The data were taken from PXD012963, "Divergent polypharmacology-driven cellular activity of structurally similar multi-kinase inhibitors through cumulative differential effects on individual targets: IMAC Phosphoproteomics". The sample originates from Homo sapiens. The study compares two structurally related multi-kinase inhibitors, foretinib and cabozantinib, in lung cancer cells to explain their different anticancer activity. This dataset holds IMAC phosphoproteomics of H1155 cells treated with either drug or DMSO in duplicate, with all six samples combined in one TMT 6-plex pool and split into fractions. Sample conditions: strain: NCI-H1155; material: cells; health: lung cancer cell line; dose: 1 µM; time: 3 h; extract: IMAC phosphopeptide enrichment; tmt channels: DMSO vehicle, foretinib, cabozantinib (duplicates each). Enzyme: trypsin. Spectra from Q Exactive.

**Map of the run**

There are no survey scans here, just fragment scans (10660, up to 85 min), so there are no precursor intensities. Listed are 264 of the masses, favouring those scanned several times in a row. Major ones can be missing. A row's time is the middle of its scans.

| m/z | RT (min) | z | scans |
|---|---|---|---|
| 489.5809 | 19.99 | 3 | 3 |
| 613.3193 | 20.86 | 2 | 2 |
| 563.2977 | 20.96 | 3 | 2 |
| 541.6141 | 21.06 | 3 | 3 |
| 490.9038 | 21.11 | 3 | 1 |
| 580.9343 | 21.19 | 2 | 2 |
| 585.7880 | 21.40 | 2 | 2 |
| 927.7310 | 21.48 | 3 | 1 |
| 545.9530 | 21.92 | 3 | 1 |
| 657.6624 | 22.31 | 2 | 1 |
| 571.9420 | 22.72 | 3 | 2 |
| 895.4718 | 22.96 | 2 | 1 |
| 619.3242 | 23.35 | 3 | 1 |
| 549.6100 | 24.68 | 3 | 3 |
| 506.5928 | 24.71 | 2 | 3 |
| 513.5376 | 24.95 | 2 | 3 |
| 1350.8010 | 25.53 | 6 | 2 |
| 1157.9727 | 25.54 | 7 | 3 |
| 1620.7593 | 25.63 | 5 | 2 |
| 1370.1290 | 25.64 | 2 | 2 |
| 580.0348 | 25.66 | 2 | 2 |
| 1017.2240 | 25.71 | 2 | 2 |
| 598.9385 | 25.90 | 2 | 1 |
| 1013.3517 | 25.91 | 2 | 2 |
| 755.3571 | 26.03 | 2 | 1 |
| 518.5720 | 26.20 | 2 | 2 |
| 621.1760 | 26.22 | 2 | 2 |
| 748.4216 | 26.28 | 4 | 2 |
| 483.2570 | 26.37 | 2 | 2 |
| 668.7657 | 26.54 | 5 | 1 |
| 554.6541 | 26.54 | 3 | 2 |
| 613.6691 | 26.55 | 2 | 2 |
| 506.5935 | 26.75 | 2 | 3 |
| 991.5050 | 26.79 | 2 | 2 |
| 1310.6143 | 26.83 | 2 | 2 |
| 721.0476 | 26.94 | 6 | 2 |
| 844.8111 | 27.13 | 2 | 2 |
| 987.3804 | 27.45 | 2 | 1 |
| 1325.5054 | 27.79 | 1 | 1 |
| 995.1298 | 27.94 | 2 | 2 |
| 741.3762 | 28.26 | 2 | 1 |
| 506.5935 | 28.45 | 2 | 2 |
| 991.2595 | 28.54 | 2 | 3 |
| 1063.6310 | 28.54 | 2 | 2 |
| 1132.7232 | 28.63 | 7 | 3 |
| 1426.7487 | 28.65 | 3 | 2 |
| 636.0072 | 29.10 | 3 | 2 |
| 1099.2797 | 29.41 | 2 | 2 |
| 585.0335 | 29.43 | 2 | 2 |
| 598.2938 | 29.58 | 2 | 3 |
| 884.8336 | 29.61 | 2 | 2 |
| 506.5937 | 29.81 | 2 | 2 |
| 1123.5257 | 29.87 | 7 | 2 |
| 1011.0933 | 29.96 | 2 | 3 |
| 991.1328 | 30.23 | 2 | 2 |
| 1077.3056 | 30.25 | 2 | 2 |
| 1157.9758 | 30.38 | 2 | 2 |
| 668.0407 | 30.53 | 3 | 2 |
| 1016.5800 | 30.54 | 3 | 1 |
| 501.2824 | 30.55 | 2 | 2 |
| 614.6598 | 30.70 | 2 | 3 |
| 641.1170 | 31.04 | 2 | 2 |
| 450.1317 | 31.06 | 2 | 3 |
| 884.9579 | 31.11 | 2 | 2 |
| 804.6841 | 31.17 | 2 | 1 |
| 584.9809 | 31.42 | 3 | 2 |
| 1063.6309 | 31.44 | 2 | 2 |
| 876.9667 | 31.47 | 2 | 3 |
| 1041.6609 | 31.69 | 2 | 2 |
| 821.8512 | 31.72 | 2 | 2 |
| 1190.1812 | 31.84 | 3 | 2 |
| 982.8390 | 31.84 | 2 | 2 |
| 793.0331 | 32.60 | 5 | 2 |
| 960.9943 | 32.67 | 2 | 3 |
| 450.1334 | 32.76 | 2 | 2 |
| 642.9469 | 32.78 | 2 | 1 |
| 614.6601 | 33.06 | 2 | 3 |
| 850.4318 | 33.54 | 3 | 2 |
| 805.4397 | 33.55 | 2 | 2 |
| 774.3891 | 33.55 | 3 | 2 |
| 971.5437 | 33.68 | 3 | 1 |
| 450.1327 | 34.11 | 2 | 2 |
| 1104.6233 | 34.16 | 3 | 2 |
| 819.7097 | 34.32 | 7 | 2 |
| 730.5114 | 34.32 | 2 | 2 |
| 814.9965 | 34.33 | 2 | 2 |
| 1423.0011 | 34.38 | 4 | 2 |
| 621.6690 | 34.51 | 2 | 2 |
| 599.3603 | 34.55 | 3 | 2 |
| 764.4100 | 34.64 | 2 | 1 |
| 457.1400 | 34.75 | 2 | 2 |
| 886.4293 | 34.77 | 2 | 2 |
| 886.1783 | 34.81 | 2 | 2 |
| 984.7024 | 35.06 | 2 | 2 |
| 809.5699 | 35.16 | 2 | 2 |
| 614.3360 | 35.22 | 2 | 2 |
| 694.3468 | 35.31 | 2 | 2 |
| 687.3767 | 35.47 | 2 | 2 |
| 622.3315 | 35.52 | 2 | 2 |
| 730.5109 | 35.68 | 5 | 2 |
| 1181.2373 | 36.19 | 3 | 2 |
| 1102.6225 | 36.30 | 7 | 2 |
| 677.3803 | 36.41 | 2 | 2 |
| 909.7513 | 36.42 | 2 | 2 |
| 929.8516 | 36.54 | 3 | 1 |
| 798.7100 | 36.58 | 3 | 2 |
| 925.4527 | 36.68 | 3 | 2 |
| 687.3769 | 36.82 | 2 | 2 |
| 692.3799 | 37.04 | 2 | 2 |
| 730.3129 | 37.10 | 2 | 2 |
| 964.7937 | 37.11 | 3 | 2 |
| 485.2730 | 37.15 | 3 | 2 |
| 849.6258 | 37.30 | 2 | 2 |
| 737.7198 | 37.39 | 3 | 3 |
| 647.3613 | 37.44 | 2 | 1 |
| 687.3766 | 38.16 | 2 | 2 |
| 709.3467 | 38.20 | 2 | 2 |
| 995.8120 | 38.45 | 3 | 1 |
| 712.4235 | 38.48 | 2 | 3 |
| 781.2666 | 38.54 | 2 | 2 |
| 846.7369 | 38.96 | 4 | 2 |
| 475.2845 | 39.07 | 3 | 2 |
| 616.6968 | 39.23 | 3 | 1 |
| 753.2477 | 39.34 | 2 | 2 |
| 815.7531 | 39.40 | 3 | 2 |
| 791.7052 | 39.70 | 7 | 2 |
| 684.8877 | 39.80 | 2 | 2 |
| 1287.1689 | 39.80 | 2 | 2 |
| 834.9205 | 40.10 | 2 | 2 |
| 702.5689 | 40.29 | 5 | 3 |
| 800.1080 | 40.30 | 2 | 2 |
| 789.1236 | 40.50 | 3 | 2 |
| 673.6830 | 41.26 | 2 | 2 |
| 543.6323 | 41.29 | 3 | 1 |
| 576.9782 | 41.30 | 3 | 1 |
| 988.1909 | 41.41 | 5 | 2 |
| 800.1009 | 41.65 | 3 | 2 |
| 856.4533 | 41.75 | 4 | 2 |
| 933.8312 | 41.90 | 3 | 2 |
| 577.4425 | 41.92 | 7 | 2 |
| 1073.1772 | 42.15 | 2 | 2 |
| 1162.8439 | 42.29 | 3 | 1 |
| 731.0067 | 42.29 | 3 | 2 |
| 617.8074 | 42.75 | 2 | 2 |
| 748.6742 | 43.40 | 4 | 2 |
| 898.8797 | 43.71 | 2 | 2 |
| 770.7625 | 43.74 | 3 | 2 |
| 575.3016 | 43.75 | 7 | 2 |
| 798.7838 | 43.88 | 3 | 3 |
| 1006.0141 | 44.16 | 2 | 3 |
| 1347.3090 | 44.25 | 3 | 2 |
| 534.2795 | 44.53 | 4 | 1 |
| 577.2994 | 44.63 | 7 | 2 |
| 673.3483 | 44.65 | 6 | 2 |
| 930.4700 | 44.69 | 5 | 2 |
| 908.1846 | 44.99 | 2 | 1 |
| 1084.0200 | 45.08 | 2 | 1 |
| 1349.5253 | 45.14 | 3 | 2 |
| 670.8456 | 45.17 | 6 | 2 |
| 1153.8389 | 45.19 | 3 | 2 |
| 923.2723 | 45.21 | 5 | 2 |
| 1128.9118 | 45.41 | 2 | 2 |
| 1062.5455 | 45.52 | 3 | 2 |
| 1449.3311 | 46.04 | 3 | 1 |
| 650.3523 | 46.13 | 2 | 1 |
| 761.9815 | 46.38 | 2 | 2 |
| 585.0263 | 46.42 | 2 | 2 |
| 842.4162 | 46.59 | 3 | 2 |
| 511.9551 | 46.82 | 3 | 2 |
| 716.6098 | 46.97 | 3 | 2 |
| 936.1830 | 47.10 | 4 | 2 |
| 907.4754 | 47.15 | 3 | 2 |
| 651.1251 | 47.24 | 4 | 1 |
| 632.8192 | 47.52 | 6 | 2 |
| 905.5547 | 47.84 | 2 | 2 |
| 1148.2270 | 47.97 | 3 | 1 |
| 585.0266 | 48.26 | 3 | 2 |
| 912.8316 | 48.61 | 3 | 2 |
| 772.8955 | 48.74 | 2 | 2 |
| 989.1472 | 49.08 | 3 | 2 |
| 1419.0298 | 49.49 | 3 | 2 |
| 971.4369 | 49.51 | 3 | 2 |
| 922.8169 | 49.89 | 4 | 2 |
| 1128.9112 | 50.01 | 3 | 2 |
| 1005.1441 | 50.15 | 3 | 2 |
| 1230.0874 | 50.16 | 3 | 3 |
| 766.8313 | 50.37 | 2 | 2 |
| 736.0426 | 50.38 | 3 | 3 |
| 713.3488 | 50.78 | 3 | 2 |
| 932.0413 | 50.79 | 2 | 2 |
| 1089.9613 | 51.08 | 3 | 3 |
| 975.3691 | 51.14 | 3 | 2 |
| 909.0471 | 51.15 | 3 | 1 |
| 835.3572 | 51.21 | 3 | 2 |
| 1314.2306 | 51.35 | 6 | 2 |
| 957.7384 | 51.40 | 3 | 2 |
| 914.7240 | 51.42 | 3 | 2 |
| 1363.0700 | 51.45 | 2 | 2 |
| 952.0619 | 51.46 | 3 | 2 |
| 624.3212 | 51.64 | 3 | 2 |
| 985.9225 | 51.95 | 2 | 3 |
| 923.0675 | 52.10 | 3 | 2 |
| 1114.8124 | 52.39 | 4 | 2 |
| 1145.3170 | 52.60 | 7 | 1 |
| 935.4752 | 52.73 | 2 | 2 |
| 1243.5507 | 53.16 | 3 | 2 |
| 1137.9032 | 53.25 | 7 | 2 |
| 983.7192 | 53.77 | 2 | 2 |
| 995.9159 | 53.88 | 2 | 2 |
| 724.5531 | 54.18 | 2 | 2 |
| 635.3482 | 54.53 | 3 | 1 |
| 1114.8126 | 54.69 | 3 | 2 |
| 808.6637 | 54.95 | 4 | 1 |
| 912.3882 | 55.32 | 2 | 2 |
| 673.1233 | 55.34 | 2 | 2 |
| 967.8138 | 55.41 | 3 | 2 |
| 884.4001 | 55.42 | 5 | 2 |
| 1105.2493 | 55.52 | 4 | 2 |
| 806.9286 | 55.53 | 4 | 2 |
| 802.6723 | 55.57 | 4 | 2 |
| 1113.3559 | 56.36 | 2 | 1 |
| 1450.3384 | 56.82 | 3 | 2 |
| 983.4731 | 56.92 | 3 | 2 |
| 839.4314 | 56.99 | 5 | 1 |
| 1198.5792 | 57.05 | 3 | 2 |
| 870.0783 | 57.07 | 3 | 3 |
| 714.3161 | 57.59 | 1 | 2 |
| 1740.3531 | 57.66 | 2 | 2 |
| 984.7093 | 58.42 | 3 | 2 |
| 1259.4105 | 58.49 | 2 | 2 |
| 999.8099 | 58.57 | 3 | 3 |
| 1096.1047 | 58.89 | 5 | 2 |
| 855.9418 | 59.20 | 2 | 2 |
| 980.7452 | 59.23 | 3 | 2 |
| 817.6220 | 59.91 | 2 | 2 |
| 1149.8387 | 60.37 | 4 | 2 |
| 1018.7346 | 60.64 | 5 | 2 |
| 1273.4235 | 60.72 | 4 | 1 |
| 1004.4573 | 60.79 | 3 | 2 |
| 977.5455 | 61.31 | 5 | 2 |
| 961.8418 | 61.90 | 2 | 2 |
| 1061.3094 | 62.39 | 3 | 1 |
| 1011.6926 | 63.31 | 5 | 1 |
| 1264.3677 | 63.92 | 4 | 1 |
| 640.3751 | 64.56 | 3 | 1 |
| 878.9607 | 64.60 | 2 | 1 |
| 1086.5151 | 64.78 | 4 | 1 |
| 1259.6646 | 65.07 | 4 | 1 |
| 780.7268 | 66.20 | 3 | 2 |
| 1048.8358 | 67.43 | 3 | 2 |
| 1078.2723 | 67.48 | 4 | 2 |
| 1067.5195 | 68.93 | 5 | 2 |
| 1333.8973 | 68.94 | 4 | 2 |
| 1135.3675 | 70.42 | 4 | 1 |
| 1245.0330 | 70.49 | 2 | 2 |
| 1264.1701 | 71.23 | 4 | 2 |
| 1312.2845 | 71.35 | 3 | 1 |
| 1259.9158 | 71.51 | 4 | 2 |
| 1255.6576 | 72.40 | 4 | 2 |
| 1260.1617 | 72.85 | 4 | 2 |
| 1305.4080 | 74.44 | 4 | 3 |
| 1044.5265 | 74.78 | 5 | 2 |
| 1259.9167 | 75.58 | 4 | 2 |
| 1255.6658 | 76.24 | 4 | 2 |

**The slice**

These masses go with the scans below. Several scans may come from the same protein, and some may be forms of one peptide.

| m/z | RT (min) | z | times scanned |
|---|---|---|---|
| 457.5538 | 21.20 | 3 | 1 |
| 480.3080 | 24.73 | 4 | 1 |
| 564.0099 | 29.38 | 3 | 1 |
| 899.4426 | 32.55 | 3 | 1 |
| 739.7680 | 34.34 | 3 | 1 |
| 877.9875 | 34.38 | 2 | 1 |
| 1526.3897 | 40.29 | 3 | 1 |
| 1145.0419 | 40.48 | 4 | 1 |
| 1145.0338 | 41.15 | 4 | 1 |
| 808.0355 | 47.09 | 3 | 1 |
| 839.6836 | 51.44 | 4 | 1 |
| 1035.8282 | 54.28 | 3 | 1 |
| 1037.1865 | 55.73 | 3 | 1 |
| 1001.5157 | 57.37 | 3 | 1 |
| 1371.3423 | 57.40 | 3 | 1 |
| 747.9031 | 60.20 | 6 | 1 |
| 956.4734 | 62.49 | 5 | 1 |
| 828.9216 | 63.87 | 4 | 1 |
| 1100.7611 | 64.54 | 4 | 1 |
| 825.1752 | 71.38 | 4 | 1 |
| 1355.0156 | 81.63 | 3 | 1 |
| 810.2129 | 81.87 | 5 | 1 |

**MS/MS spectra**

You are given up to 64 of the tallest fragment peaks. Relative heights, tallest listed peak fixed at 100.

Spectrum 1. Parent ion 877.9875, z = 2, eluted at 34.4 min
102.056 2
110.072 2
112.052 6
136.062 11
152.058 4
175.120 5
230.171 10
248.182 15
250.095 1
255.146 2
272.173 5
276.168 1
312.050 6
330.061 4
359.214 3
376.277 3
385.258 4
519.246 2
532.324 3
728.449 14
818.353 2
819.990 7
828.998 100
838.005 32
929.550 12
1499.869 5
Annotation:
175.120  y1+
272.173  y2+
385.258  y3+
532.324  y4+
728.449  y6+
359.214  b1+
255.146  y2-NH3+
929.550  b5-H3PO4+
828.998  precursor-H3PO4++
102.056  immonium E
230.171  intact tag
Peptide: [+229.1629]-ESK[+229.1629]GS[+79.9663]PVFLPR, 90% or [+229.1629]-ES[+79.9663]K[+229.1629]GSPVFLPR, 10%
The fragments leave the site open.
Protein: Cyclin-dependent kinase 12 (CDK12, Q9NYV4)

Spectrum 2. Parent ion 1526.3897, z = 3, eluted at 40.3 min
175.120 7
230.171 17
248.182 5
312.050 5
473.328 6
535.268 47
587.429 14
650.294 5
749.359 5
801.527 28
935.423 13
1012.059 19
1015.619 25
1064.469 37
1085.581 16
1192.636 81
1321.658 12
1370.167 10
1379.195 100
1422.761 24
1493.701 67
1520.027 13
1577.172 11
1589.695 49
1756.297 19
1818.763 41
Annotation:
175.120  y1+
587.429  b1+
801.527  b3+
1015.619  b5+
1422.761  b8+
1012.059  b11++
1085.581  b12++
1192.636  b14++
1321.658  b16++
1379.195  b17++
1493.701  b20++
1370.167  b17-H2O++
1520.027  precursor-H2O+++
230.171  intact tag
Peptide: [+229.1629]-K[+229.1629]VDVDEYDENK[+229.1629]FVDEEDGGDGQAGPDEGEVDSC[+58.0055]LR picked at isotope +1, 85%
Protein: Actin-related protein 2/3 complex subunit 5 (ARPC5, O15511)

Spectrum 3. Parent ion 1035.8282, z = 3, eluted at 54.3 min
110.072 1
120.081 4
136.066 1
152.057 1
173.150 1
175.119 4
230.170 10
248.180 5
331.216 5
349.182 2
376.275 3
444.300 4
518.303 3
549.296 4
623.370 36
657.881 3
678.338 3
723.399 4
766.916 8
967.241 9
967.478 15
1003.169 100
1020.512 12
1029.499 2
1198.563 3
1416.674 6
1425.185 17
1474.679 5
Annotation:
175.119  y1+
349.182  y3+
549.296  y5+
678.338  y6+
518.303  y7++
623.370  y9++
331.216  b1+
444.300  b2+
657.881  y10-H3PO4++
723.399  y11-H3PO4++
766.916  y12-H3PO4++
1020.512  y17-H3PO4++
1003.169  precursor-H3PO4+++
120.081  immonium F
230.170  intact tag
Peptide: [+229.1629]-TIC[+58.0055]TFDSSGFESMS[+79.9663]PIK[+229.1629]ETVSSR, 90%
Protein: Cell division cycle-associated protein 2 (CDCA2, Q69YH5)

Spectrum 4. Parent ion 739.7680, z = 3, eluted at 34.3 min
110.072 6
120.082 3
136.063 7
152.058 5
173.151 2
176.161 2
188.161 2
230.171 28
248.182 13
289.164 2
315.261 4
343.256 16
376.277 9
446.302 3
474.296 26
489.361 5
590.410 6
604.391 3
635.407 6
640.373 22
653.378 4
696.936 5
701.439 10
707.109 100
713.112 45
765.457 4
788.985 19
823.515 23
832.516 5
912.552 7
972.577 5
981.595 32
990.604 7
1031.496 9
Annotation:
376.277  y1+
489.361  y2+
590.410  y3+
912.552  y6+
635.407  y7++
343.256  b1+
474.296  b2+
653.378  b7++
823.515  y11-H3PO4++
640.373  b4-H3PO4+
604.391  b7-H3PO4++
765.457  b10-H3PO4++
315.261  a1+
446.302  a2+
707.109  precursor-H3PO4+++
110.072  immonium H
230.171  intact tag
Peptide: [+229.1629]-LMPS[+79.9663]PLK[+229.1629]GQHTLK[+229.1629], 99%
Protein: Kinesin-like protein KIF18A (KIF18A, Q8NI77)

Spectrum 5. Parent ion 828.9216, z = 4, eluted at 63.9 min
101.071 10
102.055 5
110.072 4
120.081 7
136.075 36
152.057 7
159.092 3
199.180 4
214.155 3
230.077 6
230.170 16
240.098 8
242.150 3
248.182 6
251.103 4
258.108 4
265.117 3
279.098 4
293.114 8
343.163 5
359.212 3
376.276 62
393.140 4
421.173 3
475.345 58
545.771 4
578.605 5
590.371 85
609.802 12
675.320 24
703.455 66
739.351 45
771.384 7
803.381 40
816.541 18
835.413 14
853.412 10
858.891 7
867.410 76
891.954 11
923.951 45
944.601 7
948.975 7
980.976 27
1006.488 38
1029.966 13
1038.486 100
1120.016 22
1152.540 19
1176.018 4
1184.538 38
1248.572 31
Annotation:
376.276  y1+
475.345  y2+
590.371  y3+
703.455  y4+
816.541  y5+
944.601  y6+
359.212  b1+
545.771  b7++
609.802  b8++
675.320  b9++
739.351  b10++
803.381  b11++
867.410  b12++
923.951  b13++
980.976  b14++
1038.486  b15++
1120.016  b16++
1184.538  b17++
1248.572  b18++
858.891  b12-NH3++
1029.966  b15-NH3++
1176.018  b17-NH3++
214.155  QL-CO internal
230.077  ND internal
240.098  EQ-H2O internal
242.150  QL internal
251.103  DY-CO internal
258.108  EQ internal
265.117  YE-CO internal
279.098  DY internal
293.114  YE internal
343.163  LND internal
393.140  NDY internal
421.173  YEQ internal
101.071  immonium Q
102.055  immonium E
136.075  immonium Y
230.170  intact tag
Peptide: [+229.1629]-EM[+15.9949]AEIRDQMQQQLNDYEQLLDVK[+229.1629] picked at isotope +1, 99%
Protein: Lamin-B1 (LMNB1, P20700)

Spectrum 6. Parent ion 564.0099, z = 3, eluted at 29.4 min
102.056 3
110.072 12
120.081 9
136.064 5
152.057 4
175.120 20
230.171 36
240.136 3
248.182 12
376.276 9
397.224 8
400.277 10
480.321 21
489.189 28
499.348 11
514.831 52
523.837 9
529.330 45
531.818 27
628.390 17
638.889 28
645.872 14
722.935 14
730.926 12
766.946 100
Annotation:
175.120  y1+
531.818  y8++
645.872  y10++
400.277  b2+
499.348  b3+
628.390  b4+
638.889  b8++
722.935  b10++
397.224  y4-NH3+
240.136  PAA internal
102.056  immonium E
120.081  immonium F
230.171  intact tag
Peptide: [+229.1629]-GIVEFSGK[+229.1629]PAAR, 99%
Protein: Non-POU domain-containing octamer-binding protein (NONO, Q15233)

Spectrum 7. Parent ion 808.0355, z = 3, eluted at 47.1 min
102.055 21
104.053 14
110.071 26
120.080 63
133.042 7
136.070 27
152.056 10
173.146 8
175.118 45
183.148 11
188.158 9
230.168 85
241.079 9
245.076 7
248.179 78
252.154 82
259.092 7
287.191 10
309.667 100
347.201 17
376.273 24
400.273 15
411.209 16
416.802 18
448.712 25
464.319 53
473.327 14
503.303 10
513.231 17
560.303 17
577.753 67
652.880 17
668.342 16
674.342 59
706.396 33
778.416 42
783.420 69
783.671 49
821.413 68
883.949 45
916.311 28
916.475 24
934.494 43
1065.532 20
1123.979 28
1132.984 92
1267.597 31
Annotation:
175.118  y1+
347.201  y3+
503.303  y4+
252.154  y4++
309.667  y5++
448.712  y7++
513.231  y8++
577.753  y9++
287.191  b1+
400.273  b2+
102.055  immonium E
104.053  immonium M
120.080  immonium F
230.168  intact tag
Peptide: [+229.1629]-GLC[+58.0055]NFLMSDEEYDDRTAR, 90%
Protein: General transcription factor 3C polypeptide 4 (GTF3C4, Q9UKN8)

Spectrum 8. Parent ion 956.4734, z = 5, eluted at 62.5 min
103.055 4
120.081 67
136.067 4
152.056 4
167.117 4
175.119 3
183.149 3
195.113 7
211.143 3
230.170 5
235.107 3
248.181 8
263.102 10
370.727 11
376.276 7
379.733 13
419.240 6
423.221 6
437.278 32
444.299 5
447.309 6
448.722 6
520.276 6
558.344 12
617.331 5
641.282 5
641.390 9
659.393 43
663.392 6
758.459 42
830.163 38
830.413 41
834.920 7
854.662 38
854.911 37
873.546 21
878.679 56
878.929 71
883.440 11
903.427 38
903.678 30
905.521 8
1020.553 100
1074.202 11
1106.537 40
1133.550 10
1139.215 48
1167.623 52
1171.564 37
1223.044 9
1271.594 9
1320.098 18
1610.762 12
Annotation:
175.119  y1+
419.240  y3+
873.546  y5+
437.278  y5++
1320.098  y19++
444.299  b2+
558.344  b3+
659.393  b4+
758.459  b5+
905.521  b6+
1020.553  b7+
1167.623  b8+
641.390  b4-H2O+
423.221  PPLD internal
520.276  PPPLD internal
617.331  PPPPLD internal
120.081  immonium F
230.170  intact tag
Peptide: [+229.1629]-TLNTVFDFPPPPLDQVQEEEC[+58.0055]EVERVTEHGT[+79.9663]PK[+229.1629]PFR picked at isotope +1, 75% or [+229.1629]-TLNTVFDFPPPPLDQVQEEEC[+58.0055]EVERVT[+79.9663]EHGTPK[+229.1629]PFR picked at isotope +1, 10%
The fragments leave the site open.
Protein: Rho guanine nucleotide exchange factor 12 (ARHGEF12, Q9NZN5)

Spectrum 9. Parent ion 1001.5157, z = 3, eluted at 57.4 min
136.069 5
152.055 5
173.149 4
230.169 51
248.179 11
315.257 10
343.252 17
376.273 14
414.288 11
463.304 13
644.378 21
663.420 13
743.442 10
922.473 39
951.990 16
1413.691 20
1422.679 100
Annotation:
376.273  y1+
463.304  y2+
663.420  y4+
343.252  b1+
414.288  b2+
644.378  b4+
743.442  b5+
951.990  b12++
315.257  a1+
230.169  intact tag
Peptide: [+229.1629]-LATEVNWDEEK[+229.1629]EC[+58.0055]FESLSK[+229.1629], 90%
Protein: DNA mismatch repair protein Mlh1 (MLH1, P40692)

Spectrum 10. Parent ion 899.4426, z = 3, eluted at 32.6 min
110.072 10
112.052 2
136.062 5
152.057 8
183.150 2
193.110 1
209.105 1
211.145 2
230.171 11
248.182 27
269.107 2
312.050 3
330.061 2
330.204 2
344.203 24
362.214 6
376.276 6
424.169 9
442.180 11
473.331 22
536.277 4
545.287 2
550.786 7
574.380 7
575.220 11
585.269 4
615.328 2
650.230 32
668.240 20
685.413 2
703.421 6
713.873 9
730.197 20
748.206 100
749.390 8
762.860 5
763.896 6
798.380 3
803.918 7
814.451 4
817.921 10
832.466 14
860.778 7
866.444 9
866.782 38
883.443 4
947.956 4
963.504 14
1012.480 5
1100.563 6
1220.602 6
Annotation:
376.276  y1+
473.331  y2+
574.380  y3+
703.421  y4+
832.466  y5+
963.504  y6+
1100.563  y7+
550.786  y7++
763.896  y11++
685.413  y4-H2O+
814.451  y5-H2O+
866.782  precursor-H3PO4+++
110.072  immonium H
230.171  intact tag
Peptide: [+229.1629]-C[+58.0055]RS[+79.9663]VELDLNQAHMEETPK[+229.1629], 90%
Protein: Maternal embryonic leucine zipper kinase (MELK, Q14680)

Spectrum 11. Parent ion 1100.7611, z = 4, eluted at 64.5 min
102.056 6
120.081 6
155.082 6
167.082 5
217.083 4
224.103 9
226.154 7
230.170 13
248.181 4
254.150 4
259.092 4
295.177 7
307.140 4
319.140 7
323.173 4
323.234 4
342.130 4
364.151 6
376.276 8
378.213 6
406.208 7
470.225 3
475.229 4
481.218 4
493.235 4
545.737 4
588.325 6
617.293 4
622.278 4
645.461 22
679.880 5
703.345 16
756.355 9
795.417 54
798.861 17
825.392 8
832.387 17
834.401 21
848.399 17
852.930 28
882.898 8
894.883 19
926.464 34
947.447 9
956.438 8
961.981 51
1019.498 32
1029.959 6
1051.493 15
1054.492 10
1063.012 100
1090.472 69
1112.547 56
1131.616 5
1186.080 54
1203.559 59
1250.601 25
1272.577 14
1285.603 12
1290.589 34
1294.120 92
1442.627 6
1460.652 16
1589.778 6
Annotation:
376.276  y1+
645.461  y3+
323.234  y3++
679.880  y9++
703.345  b4+
832.387  b5+
1090.472  b7+
1203.559  b8+
1290.589  b9+
1054.492  y16-H3PO4++
1285.603  y20-H3PO4++
1272.577  b9-H2O+
1460.652  b11-H2O+
254.150  PGV internal
364.151  SEF internal
470.225  PGVSE internal
617.293  PGVSEF internal
102.056  immonium E
120.081  immonium F
230.170  intact tag
Peptide: [+229.1629]-TQEDEEEISTSPGVSEFVS[+79.9663]DAFDAC[+58.0055]NLNQEDLRK[+229.1629] picked at isotope +1, 50% or [+229.1629]-TQEDEEEISTS[+79.9663]PGVSEFVSDAFDAC[+58.0055]NLNQEDLRK[+229.1629] picked at isotope +1, 25% or [+229.1629]-TQEDEEEISTSPGVS[+79.9663]EFVSDAFDAC[+58.0055]NLNQEDLRK[+229.1629] picked at isotope +1, 10%
The fragments leave the site open.
Protein: Synapse-associated protein 1 (SYAP1, Q96A49)

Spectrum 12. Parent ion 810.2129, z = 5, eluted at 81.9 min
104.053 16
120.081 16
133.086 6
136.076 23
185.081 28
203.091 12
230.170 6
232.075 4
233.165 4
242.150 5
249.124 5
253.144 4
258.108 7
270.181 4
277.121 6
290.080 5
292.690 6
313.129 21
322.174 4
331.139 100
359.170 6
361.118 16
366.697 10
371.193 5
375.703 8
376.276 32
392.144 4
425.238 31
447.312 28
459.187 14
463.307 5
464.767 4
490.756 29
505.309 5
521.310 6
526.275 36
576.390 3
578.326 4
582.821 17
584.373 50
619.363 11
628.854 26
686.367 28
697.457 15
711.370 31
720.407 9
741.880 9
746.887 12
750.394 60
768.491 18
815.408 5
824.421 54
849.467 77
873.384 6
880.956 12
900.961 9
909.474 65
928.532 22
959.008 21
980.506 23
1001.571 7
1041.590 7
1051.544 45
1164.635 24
Annotation:
376.276  y1+
447.312  y2+
584.373  y3+
292.690  y3++
697.457  y4+
768.491  y5+
750.394  b5+
849.467  b6+
980.506  b7+
1051.544  b8+
1164.635  b9+
900.961  y14-H2O++
270.181  LVG internal
371.193  LQE internal
392.144  FED internal
104.053  immonium M
120.081  immonium F
136.076  immonium Y
230.170  intact tag
Peptide: [+229.1629]-FQSSAVMALQEAC[+58.0055]EAYLVGLFEDTNLC[+58.0055]AIHAK[+229.1629], 90%
Protein: Histone H3.1 (H3C1, P68431)

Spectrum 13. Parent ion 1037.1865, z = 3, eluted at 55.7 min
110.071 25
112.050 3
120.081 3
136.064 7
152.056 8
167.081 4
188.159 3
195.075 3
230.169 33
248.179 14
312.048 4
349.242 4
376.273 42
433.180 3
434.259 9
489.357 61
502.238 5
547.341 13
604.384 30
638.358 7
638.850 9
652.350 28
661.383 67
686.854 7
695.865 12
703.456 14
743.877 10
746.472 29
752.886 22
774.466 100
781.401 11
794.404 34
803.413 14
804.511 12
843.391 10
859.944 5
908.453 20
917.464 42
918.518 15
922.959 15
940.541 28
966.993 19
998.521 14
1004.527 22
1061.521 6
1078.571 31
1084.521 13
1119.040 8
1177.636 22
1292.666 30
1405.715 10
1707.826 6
Annotation:
376.273  y1+
489.357  y2+
604.384  y3+
703.456  y4+
434.259  b2+
547.341  b3+
661.383  b4+
774.466  b5+
940.541  b7-H3PO4+
652.350  b10-H3PO4++
695.865  b11-H3PO4++
752.886  b12-H3PO4++
803.413  b13-H3PO4++
843.391  b13-H2O++
859.944  b14-H3PO4++
917.464  b15-H3PO4++
966.993  b16-H3PO4++
349.242  a1+
746.472  a5+
1004.527  precursor-H3PO4+++
110.071  immonium H
120.081  immonium F
230.169  intact tag
Peptide: [+229.1629]-FGINIPS[+79.9663]PEHSNTIDVC[+58.0055]NTVDIK[+229.1629], 85%
Protein: E3 ubiquitin-protein ligase MSL2 (MSL2, Q9HCI7)

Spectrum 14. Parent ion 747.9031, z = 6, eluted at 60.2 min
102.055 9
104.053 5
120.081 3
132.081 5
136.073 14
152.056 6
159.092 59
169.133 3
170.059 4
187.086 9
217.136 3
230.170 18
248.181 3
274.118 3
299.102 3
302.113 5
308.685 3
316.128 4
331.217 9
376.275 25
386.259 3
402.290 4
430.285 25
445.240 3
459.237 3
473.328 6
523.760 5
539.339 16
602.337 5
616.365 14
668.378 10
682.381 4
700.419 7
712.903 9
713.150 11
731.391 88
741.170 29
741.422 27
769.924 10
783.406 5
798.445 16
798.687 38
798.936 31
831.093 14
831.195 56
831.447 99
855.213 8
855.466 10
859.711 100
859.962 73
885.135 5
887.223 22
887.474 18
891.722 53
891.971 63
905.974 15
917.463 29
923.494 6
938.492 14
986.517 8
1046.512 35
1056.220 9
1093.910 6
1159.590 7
Annotation:
376.275  y1+
539.339  y2+
668.378  y3+
783.406  y4+
905.974  y11++
331.217  b1+
430.285  b2+
616.365  b3+
731.391  b4+
917.463  b5+
1046.512  b6+
1159.590  b7+
986.517  b12-H2O++
402.290  a2+
700.419  NDIK[+229.1629] internal
102.055  immonium E
104.053  immonium M
136.073  immonium Y
159.092  immonium W
230.170  intact tag
Peptide: [+229.1629]-TVWDWELMNDIK[+229.1629]PIWQRPSK[+229.1629]EVEEDEYK[+229.1629] picked at isotope +2, 70% or [+229.1629]-TVWDWELMN[+0.9840]DIK[+229.1629]PIWQRPSK[+229.1629]EVEEDEYK[+229.1629] picked at isotope +1, 15%
A deamidated peptide is hard to tell from a heavier isotope of the unmodified one.
Protein: Endoplasmin (HSP90B1, P14625)

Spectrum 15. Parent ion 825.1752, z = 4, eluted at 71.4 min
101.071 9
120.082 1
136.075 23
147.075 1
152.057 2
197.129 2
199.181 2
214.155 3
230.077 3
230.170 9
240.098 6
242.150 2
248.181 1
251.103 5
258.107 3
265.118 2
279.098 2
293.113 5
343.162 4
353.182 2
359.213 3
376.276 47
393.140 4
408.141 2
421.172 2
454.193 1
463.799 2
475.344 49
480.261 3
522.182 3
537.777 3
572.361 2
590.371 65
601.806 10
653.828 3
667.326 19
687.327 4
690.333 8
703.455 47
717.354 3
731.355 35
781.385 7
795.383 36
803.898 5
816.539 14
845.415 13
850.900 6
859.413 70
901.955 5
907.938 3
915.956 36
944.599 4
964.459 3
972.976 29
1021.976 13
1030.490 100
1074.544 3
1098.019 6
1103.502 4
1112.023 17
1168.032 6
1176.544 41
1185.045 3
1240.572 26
Annotation:
376.276  y1+
475.344  y2+
590.371  y3+
703.455  y4+
816.539  y5+
944.599  y6+
359.213  b1+
690.333  b4+
480.261  b6++
1074.544  b7+
537.777  b7++
601.806  b8++
667.326  b9++
731.355  b10++
795.383  b11++
859.413  b12++
915.956  b13++
972.976  b14++
1030.490  b15++
1112.023  b16++
1176.544  b17++
1240.572  b18++
572.361  y3-H2O+
463.799  y6-H2O++
850.900  b12-NH3++
964.459  b14-NH3++
1021.976  b15-NH3++
1103.502  b16-NH3++
1168.032  b17-NH3++
214.155  QL-CO internal
230.077  ND internal
240.098  EQ-H2O internal
242.150  QL internal
251.103  DY-CO internal
258.107  EQ internal
265.118  YE-CO internal
279.098  DY internal
293.113  YE internal
343.162  LND internal
393.140  NDY internal
408.141  DYE internal
421.172  YEQ internal
522.182  NDYE internal
101.071  immonium Q
136.075  immonium Y
230.170  intact tag
Peptide: [+229.1629]-EMAEIRDQMQQQLNDYEQLLDVK[+229.1629] picked at isotope +2, 99%
Protein: Lamin-B1 (LMNB1, P20700)

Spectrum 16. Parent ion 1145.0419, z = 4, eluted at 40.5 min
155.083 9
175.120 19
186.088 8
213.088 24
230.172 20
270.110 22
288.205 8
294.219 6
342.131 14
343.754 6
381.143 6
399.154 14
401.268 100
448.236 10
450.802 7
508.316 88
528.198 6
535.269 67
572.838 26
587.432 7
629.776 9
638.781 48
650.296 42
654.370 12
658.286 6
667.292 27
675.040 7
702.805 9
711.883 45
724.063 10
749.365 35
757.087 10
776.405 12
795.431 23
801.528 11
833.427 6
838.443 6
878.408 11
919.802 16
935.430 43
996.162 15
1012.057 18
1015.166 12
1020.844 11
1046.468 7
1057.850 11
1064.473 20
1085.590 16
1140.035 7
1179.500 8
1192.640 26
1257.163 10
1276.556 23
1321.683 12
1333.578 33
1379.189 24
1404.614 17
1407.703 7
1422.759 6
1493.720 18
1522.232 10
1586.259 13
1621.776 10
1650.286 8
Annotation:
175.120  y1+
288.205  y2+
587.432  b1+
294.219  b1++
343.754  b2++
801.528  b3+
401.268  b3++
450.802  b4++
508.316  b5++
572.838  b6++
654.370  b7++
1422.759  b8+
711.883  b8++
776.405  b9++
833.427  b10++
1012.057  b11++
675.040  b11+++
1085.590  b12++
724.063  b12+++
757.087  b13+++
1192.640  b14++
795.431  b14+++
1257.163  b15++
838.443  b15+++
1321.683  b16++
1379.189  b17++
919.802  b17+++
1407.703  b18++
1493.720  b20++
996.162  b20+++
1522.232  b21++
1015.166  b21+++
1057.850  b22+++
155.083  GP internal
186.088  GQ internal
213.088  PD internal
270.110  GPD internal
342.131  PDE internal
399.154  GPDE internal
528.198  PDEGE internal
230.172  intact tag
Peptide: [+229.1629]-K[+229.1629]VDVDEYDENK[+229.1629]FVDEEDGGDGQAGPDEGEVDSC[+58.0055]LR picked at isotope +1, 90%
Protein: Actin-related protein 2/3 complex subunit 5 (ARPC5, O15511)

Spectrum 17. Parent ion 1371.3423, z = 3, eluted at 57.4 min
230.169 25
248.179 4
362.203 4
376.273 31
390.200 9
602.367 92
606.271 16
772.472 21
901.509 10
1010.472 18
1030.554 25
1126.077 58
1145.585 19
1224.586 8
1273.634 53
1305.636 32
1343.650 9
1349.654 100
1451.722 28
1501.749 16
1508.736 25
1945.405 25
Annotation:
376.273  y1+
602.367  y3+
772.472  y5+
901.509  y6+
1030.554  y7+
1145.585  y8+
1501.749  y11+
230.169  intact tag
Peptide: [+229.1629]-C[+58.0055]SEGSFLLTTFPRPVTVEPM[+15.9949]DQLDDEEGLPEK[+229.1629], 60%
Protein: Non-POU domain-containing octamer-binding protein (NONO, Q15233), if the peptide is right

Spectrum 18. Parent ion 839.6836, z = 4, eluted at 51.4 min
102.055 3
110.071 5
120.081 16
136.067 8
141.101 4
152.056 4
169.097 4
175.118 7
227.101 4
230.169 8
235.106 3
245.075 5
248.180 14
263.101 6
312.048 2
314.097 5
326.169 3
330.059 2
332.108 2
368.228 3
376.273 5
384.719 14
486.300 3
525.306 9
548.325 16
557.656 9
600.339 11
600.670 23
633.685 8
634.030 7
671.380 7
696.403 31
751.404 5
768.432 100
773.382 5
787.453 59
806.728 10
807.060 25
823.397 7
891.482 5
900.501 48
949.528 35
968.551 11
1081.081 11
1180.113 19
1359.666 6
Annotation:
175.118  y1+
486.300  y4+
600.339  y5+
671.380  y6+
768.432  y7+
384.719  y7++
968.551  y9+
696.403  b8++
368.228  y3-NH3+
751.404  y7-NH3+
787.453  b10-H3PO4++
900.501  b12-H3PO4++
1081.081  b15-H3PO4++
141.101  PA-CO internal
169.097  PA internal
227.101  PE internal
235.106  FD-CO internal
245.075  ED internal
263.101  FD internal
314.097  DES-H2O internal
326.169  PEV internal
332.108  DES internal
102.055  immonium E
120.081  immonium F
230.169  intact tag
Peptide: [+229.1629]-K[+229.1629]RVTFGEDLS[+79.9663]PEVFDESLPANTPLR, 90%
Protein: Cell division cycle-associated protein 2 (CDCA2, Q69YH5)

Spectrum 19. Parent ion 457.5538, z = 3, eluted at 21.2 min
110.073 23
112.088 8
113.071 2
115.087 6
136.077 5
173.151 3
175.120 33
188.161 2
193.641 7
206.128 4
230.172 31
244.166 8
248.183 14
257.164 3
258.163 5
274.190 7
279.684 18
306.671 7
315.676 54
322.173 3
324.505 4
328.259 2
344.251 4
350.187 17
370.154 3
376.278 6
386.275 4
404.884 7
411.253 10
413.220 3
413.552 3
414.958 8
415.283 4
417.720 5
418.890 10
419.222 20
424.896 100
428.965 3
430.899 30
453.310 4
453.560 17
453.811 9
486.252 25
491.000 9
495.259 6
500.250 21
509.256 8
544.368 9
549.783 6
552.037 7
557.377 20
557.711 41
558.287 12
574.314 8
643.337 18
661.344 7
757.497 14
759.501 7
Annotation:
175.120  y1+
274.190  y2+
411.253  y3+
206.128  y3++
574.314  y4+
386.275  b1+
193.641  b1++
258.163  b2++
315.676  b3++
257.164  y2-NH3+
643.337  y5-H3PO4+
322.173  y5-H3PO4++
306.671  b3-H2O++
350.187  b4-H3PO4++
500.250  b6-H3PO4++
549.783  b7-H3PO4++
424.896  precursor-H3PO4+++
110.073  immonium H
112.088  immonium R-NH3
136.077  immonium Y
230.172  intact tag
Peptide: [+229.1629]-REDS[+79.9663]YHVR, 99%
Protein: Dual specificity protein kinase CLK2 (CLK2, P49760)

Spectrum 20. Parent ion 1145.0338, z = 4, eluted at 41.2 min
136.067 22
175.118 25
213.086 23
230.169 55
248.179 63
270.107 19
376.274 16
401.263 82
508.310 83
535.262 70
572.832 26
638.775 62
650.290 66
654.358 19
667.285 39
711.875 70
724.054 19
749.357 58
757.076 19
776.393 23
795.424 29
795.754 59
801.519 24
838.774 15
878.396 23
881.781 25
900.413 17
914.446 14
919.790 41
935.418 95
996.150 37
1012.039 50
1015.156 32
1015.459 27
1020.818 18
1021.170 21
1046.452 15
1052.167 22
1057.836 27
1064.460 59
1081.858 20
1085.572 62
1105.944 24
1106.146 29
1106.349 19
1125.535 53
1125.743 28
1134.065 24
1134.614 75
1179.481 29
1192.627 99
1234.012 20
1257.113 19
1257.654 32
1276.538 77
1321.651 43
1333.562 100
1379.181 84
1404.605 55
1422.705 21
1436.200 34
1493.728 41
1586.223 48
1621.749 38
Annotation:
175.118  y1+
801.519  b3+
401.263  b3++
508.310  b5++
572.832  b6++
654.358  b7++
711.875  b8++
776.393  b9++
1012.039  b11++
1085.572  b12++
724.054  b12+++
757.076  b13+++
1192.627  b14++
795.424  b14+++
1321.651  b16++
1379.181  b17++
919.790  b17+++
1436.200  b19++
1493.728  b20++
996.150  b20+++
1015.156  b21+++
1057.836  b22+++
270.107  GPD internal
230.169  intact tag
795.754  b14+++ M+1
Peptide: [+229.1629]-K[+229.1629]VDVDEYDENK[+229.1629]FVDEEDGGDGQAGPDEGEVDSC[+58.0055]LR picked at isotope +1, 85%
Protein: Actin-related protein 2/3 complex subunit 5 (ARPC5, O15511)

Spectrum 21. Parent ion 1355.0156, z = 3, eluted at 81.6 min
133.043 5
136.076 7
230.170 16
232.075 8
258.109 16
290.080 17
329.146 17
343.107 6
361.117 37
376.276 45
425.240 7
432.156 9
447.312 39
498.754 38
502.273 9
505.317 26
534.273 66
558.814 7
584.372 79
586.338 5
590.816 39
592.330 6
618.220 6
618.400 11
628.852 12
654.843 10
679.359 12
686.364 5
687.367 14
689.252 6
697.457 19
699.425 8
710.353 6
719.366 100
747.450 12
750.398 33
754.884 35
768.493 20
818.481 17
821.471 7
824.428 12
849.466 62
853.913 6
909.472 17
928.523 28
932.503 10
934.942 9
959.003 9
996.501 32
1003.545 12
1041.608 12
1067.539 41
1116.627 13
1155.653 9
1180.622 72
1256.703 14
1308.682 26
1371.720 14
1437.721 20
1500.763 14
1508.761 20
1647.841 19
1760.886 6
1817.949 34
Compared with scan 12, the neutral mass is about 16.00 Da heavier. Shared peaks include that scan's b5+, b6+, y1+, y2+, y3+, y4+ and y5+. Moved by the same mass: scan 12's b7+ to 996.501, b8+ to 1067.539, b9+ to 1180.622.
Annotation:
376.276  y1+
447.312  y2+
584.372  y3+
697.457  y4+
768.493  y5+
592.330  b3+
679.359  b4+
750.398  b5+
849.466  b6+
996.501  b7+
1067.539  b8+
1180.622  b9+
1308.682  b10+
1437.721  b11+
1508.761  b12+
932.503  b7-CH4SO+
1003.545  b8-CH4SO+
1116.627  b9-CH4SO+
821.471  a6+
329.146  QEA internal
136.076  immonium Y
230.170  intact tag
Peptide: [+229.1629]-FQSSAVM[+15.9949]ALQEAC[+58.0055]EAYLVGLFEDTNLC[+58.0055]AIHAK[+229.1629], 90%
Protein: Histone H3.1 (H3C1, P68431)

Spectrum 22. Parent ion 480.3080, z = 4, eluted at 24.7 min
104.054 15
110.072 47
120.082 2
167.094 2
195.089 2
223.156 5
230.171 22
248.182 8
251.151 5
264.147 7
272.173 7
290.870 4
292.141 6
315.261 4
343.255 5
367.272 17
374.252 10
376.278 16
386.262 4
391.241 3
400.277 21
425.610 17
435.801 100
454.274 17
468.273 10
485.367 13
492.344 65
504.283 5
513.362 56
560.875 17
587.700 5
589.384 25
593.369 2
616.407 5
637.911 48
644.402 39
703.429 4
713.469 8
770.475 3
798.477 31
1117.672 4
Annotation:
376.278  y1+
367.272  y2++
435.801  y3++
290.870  y3+++
492.344  y4++
560.875  y5++
374.252  y5+++
589.384  y6++
637.911  y7++
425.610  y7+++
703.429  y8++
343.255  b1+
400.277  b2+
513.362  b3+
644.402  b4+
798.477  b6+
468.273  b7++
315.261  a1+
485.367  a3+
616.407  a4+
167.094  GH-CO internal
195.089  GH internal
223.156  HI-CO internal
251.151  HI internal
292.141  PGH internal
104.054  immonium M
110.072  immonium H
230.171  intact tag
Peptide: [+229.1629]-IGIMPGHIHK[+229.1629]K[+229.1629], 99%
Protein: Succinate--CoA ligase [ADP/GDP-forming] subunit alpha, mitochondrial (SUCLG1, P53597)

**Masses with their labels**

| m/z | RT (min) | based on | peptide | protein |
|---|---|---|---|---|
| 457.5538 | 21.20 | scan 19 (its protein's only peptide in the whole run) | [+229.1629]-REDS[+79.9663]YHVR | CLK2 (rests on one peptide) |
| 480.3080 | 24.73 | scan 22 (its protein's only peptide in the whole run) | [+229.1629]-IGIMPGHIHK[+229.1629]K[+229.1629] | SUCLG1 (rests on one peptide) |
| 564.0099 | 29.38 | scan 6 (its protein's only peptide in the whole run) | [+229.1629]-GIVEFSGK[+229.1629]PAAR | NONO (rests on one peptide) |
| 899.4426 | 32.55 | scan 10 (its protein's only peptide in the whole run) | [+229.1629]-C[+58.0055]RS[+79.9663]VELDLNQAHMEETPK[+229.1629] | MELK (rests on one peptide) |
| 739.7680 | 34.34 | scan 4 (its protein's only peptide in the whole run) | [+229.1629]-LMPS[+79.9663]PLK[+229.1629]GQHTLK[+229.1629] | KIF18A (rests on one peptide) |
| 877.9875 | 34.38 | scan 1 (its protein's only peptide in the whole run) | [+229.1629]-ESK[+229.1629]GS[+79.9663]PVFLPR (site uncertain) | CDK12 (rests on one peptide) |
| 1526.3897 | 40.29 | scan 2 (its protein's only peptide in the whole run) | [+229.1629]-K[+229.1629]VDVDEYDENK[+229.1629]FVDEEDGGDGQAGPDEGEVDSC[+58.0055]LR picked at isotope +1 | ARPC5 (rests on one peptide) |
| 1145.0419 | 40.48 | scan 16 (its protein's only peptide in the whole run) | [+229.1629]-K[+229.1629]VDVDEYDENK[+229.1629]FVDEEDGGDGQAGPDEGEVDSC[+58.0055]LR picked at isotope +1 | ARPC5 (rests on one peptide) |
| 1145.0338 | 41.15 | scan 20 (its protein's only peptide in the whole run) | [+229.1629]-K[+229.1629]VDVDEYDENK[+229.1629]FVDEEDGGDGQAGPDEGEVDSC[+58.0055]LR picked at isotope +1 | ARPC5 (rests on one peptide) |
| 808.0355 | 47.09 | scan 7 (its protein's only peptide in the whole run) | [+229.1629]-GLC[+58.0055]NFLMSDEEYDDRTAR | GTF3C4 (rests on one peptide) |
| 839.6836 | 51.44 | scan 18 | [+229.1629]-K[+229.1629]RVTFGEDLS[+79.9663]PEVFDESLPANTPLR | CDCA2 |
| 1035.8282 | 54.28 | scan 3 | [+229.1629]-TIC[+58.0055]TFDSSGFESMS[+79.9663]PIK[+229.1629]ETVSSR | CDCA2 |
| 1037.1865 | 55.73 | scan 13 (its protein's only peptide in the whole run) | [+229.1629]-FGINIPS[+79.9663]PEHSNTIDVC[+58.0055]NTVDIK[+229.1629] | MSL2 (rests on one peptide) |
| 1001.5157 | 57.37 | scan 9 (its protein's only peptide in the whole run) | [+229.1629]-LATEVNWDEEK[+229.1629]EC[+58.0055]FESLSK[+229.1629] | MLH1 (rests on one peptide) |
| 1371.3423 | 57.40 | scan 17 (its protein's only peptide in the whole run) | [+229.1629]-C[+58.0055]SEGSFLLTTFPRPVTVEPM[+15.9949]DQLDDEEGLPEK[+229.1629] (uncertain) | NONO, if the peptide is right (rests on one peptide) |
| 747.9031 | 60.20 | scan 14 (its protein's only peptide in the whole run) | [+229.1629]-TVWDWELMNDIK[+229.1629]PIWQRPSK[+229.1629]EVEEDEYK[+229.1629] picked at isotope +2 (uncertain) | HSP90B1 (rests on one peptide) |
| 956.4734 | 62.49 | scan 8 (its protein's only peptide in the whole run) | [+229.1629]-TLNTVFDFPPPPLDQVQEEEC[+58.0055]EVERVTEHGT[+79.9663]PK[+229.1629]PFR picked at isotope +1 (site uncertain) | ARHGEF12 (rests on one peptide) |
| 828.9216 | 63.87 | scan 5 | [+229.1629]-EM[+15.9949]AEIRDQMQQQLNDYEQLLDVK[+229.1629] picked at isotope +1 | LMNB1 |
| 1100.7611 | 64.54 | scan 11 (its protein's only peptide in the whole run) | [+229.1629]-TQEDEEEISTSPGVSEFVS[+79.9663]DAFDAC[+58.0055]NLNQEDLRK[+229.1629] picked at isotope +1 (site uncertain) | SYAP1 (rests on one peptide) |
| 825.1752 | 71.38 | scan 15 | [+229.1629]-EMAEIRDQMQQQLNDYEQLLDVK[+229.1629] picked at isotope +2 | LMNB1 |
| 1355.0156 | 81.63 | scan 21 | [+229.1629]-FQSSAVM[+15.9949]ALQEAC[+58.0055]EAYLVGLFEDTNLC[+58.0055]AIHAK[+229.1629] | H3C1 |
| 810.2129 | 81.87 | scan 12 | [+229.1629]-FQSSAVMALQEAC[+58.0055]EAYLVGLFEDTNLC[+58.0055]AIHAK[+229.1629] | H3C1 |

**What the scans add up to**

- Scans 3 and 18: 2 peptides of Cell division cycle-associated protein 2 (CDCA2, Q69YH5). These scans cover residues 391-415 and 923-945 of its 1023 residues.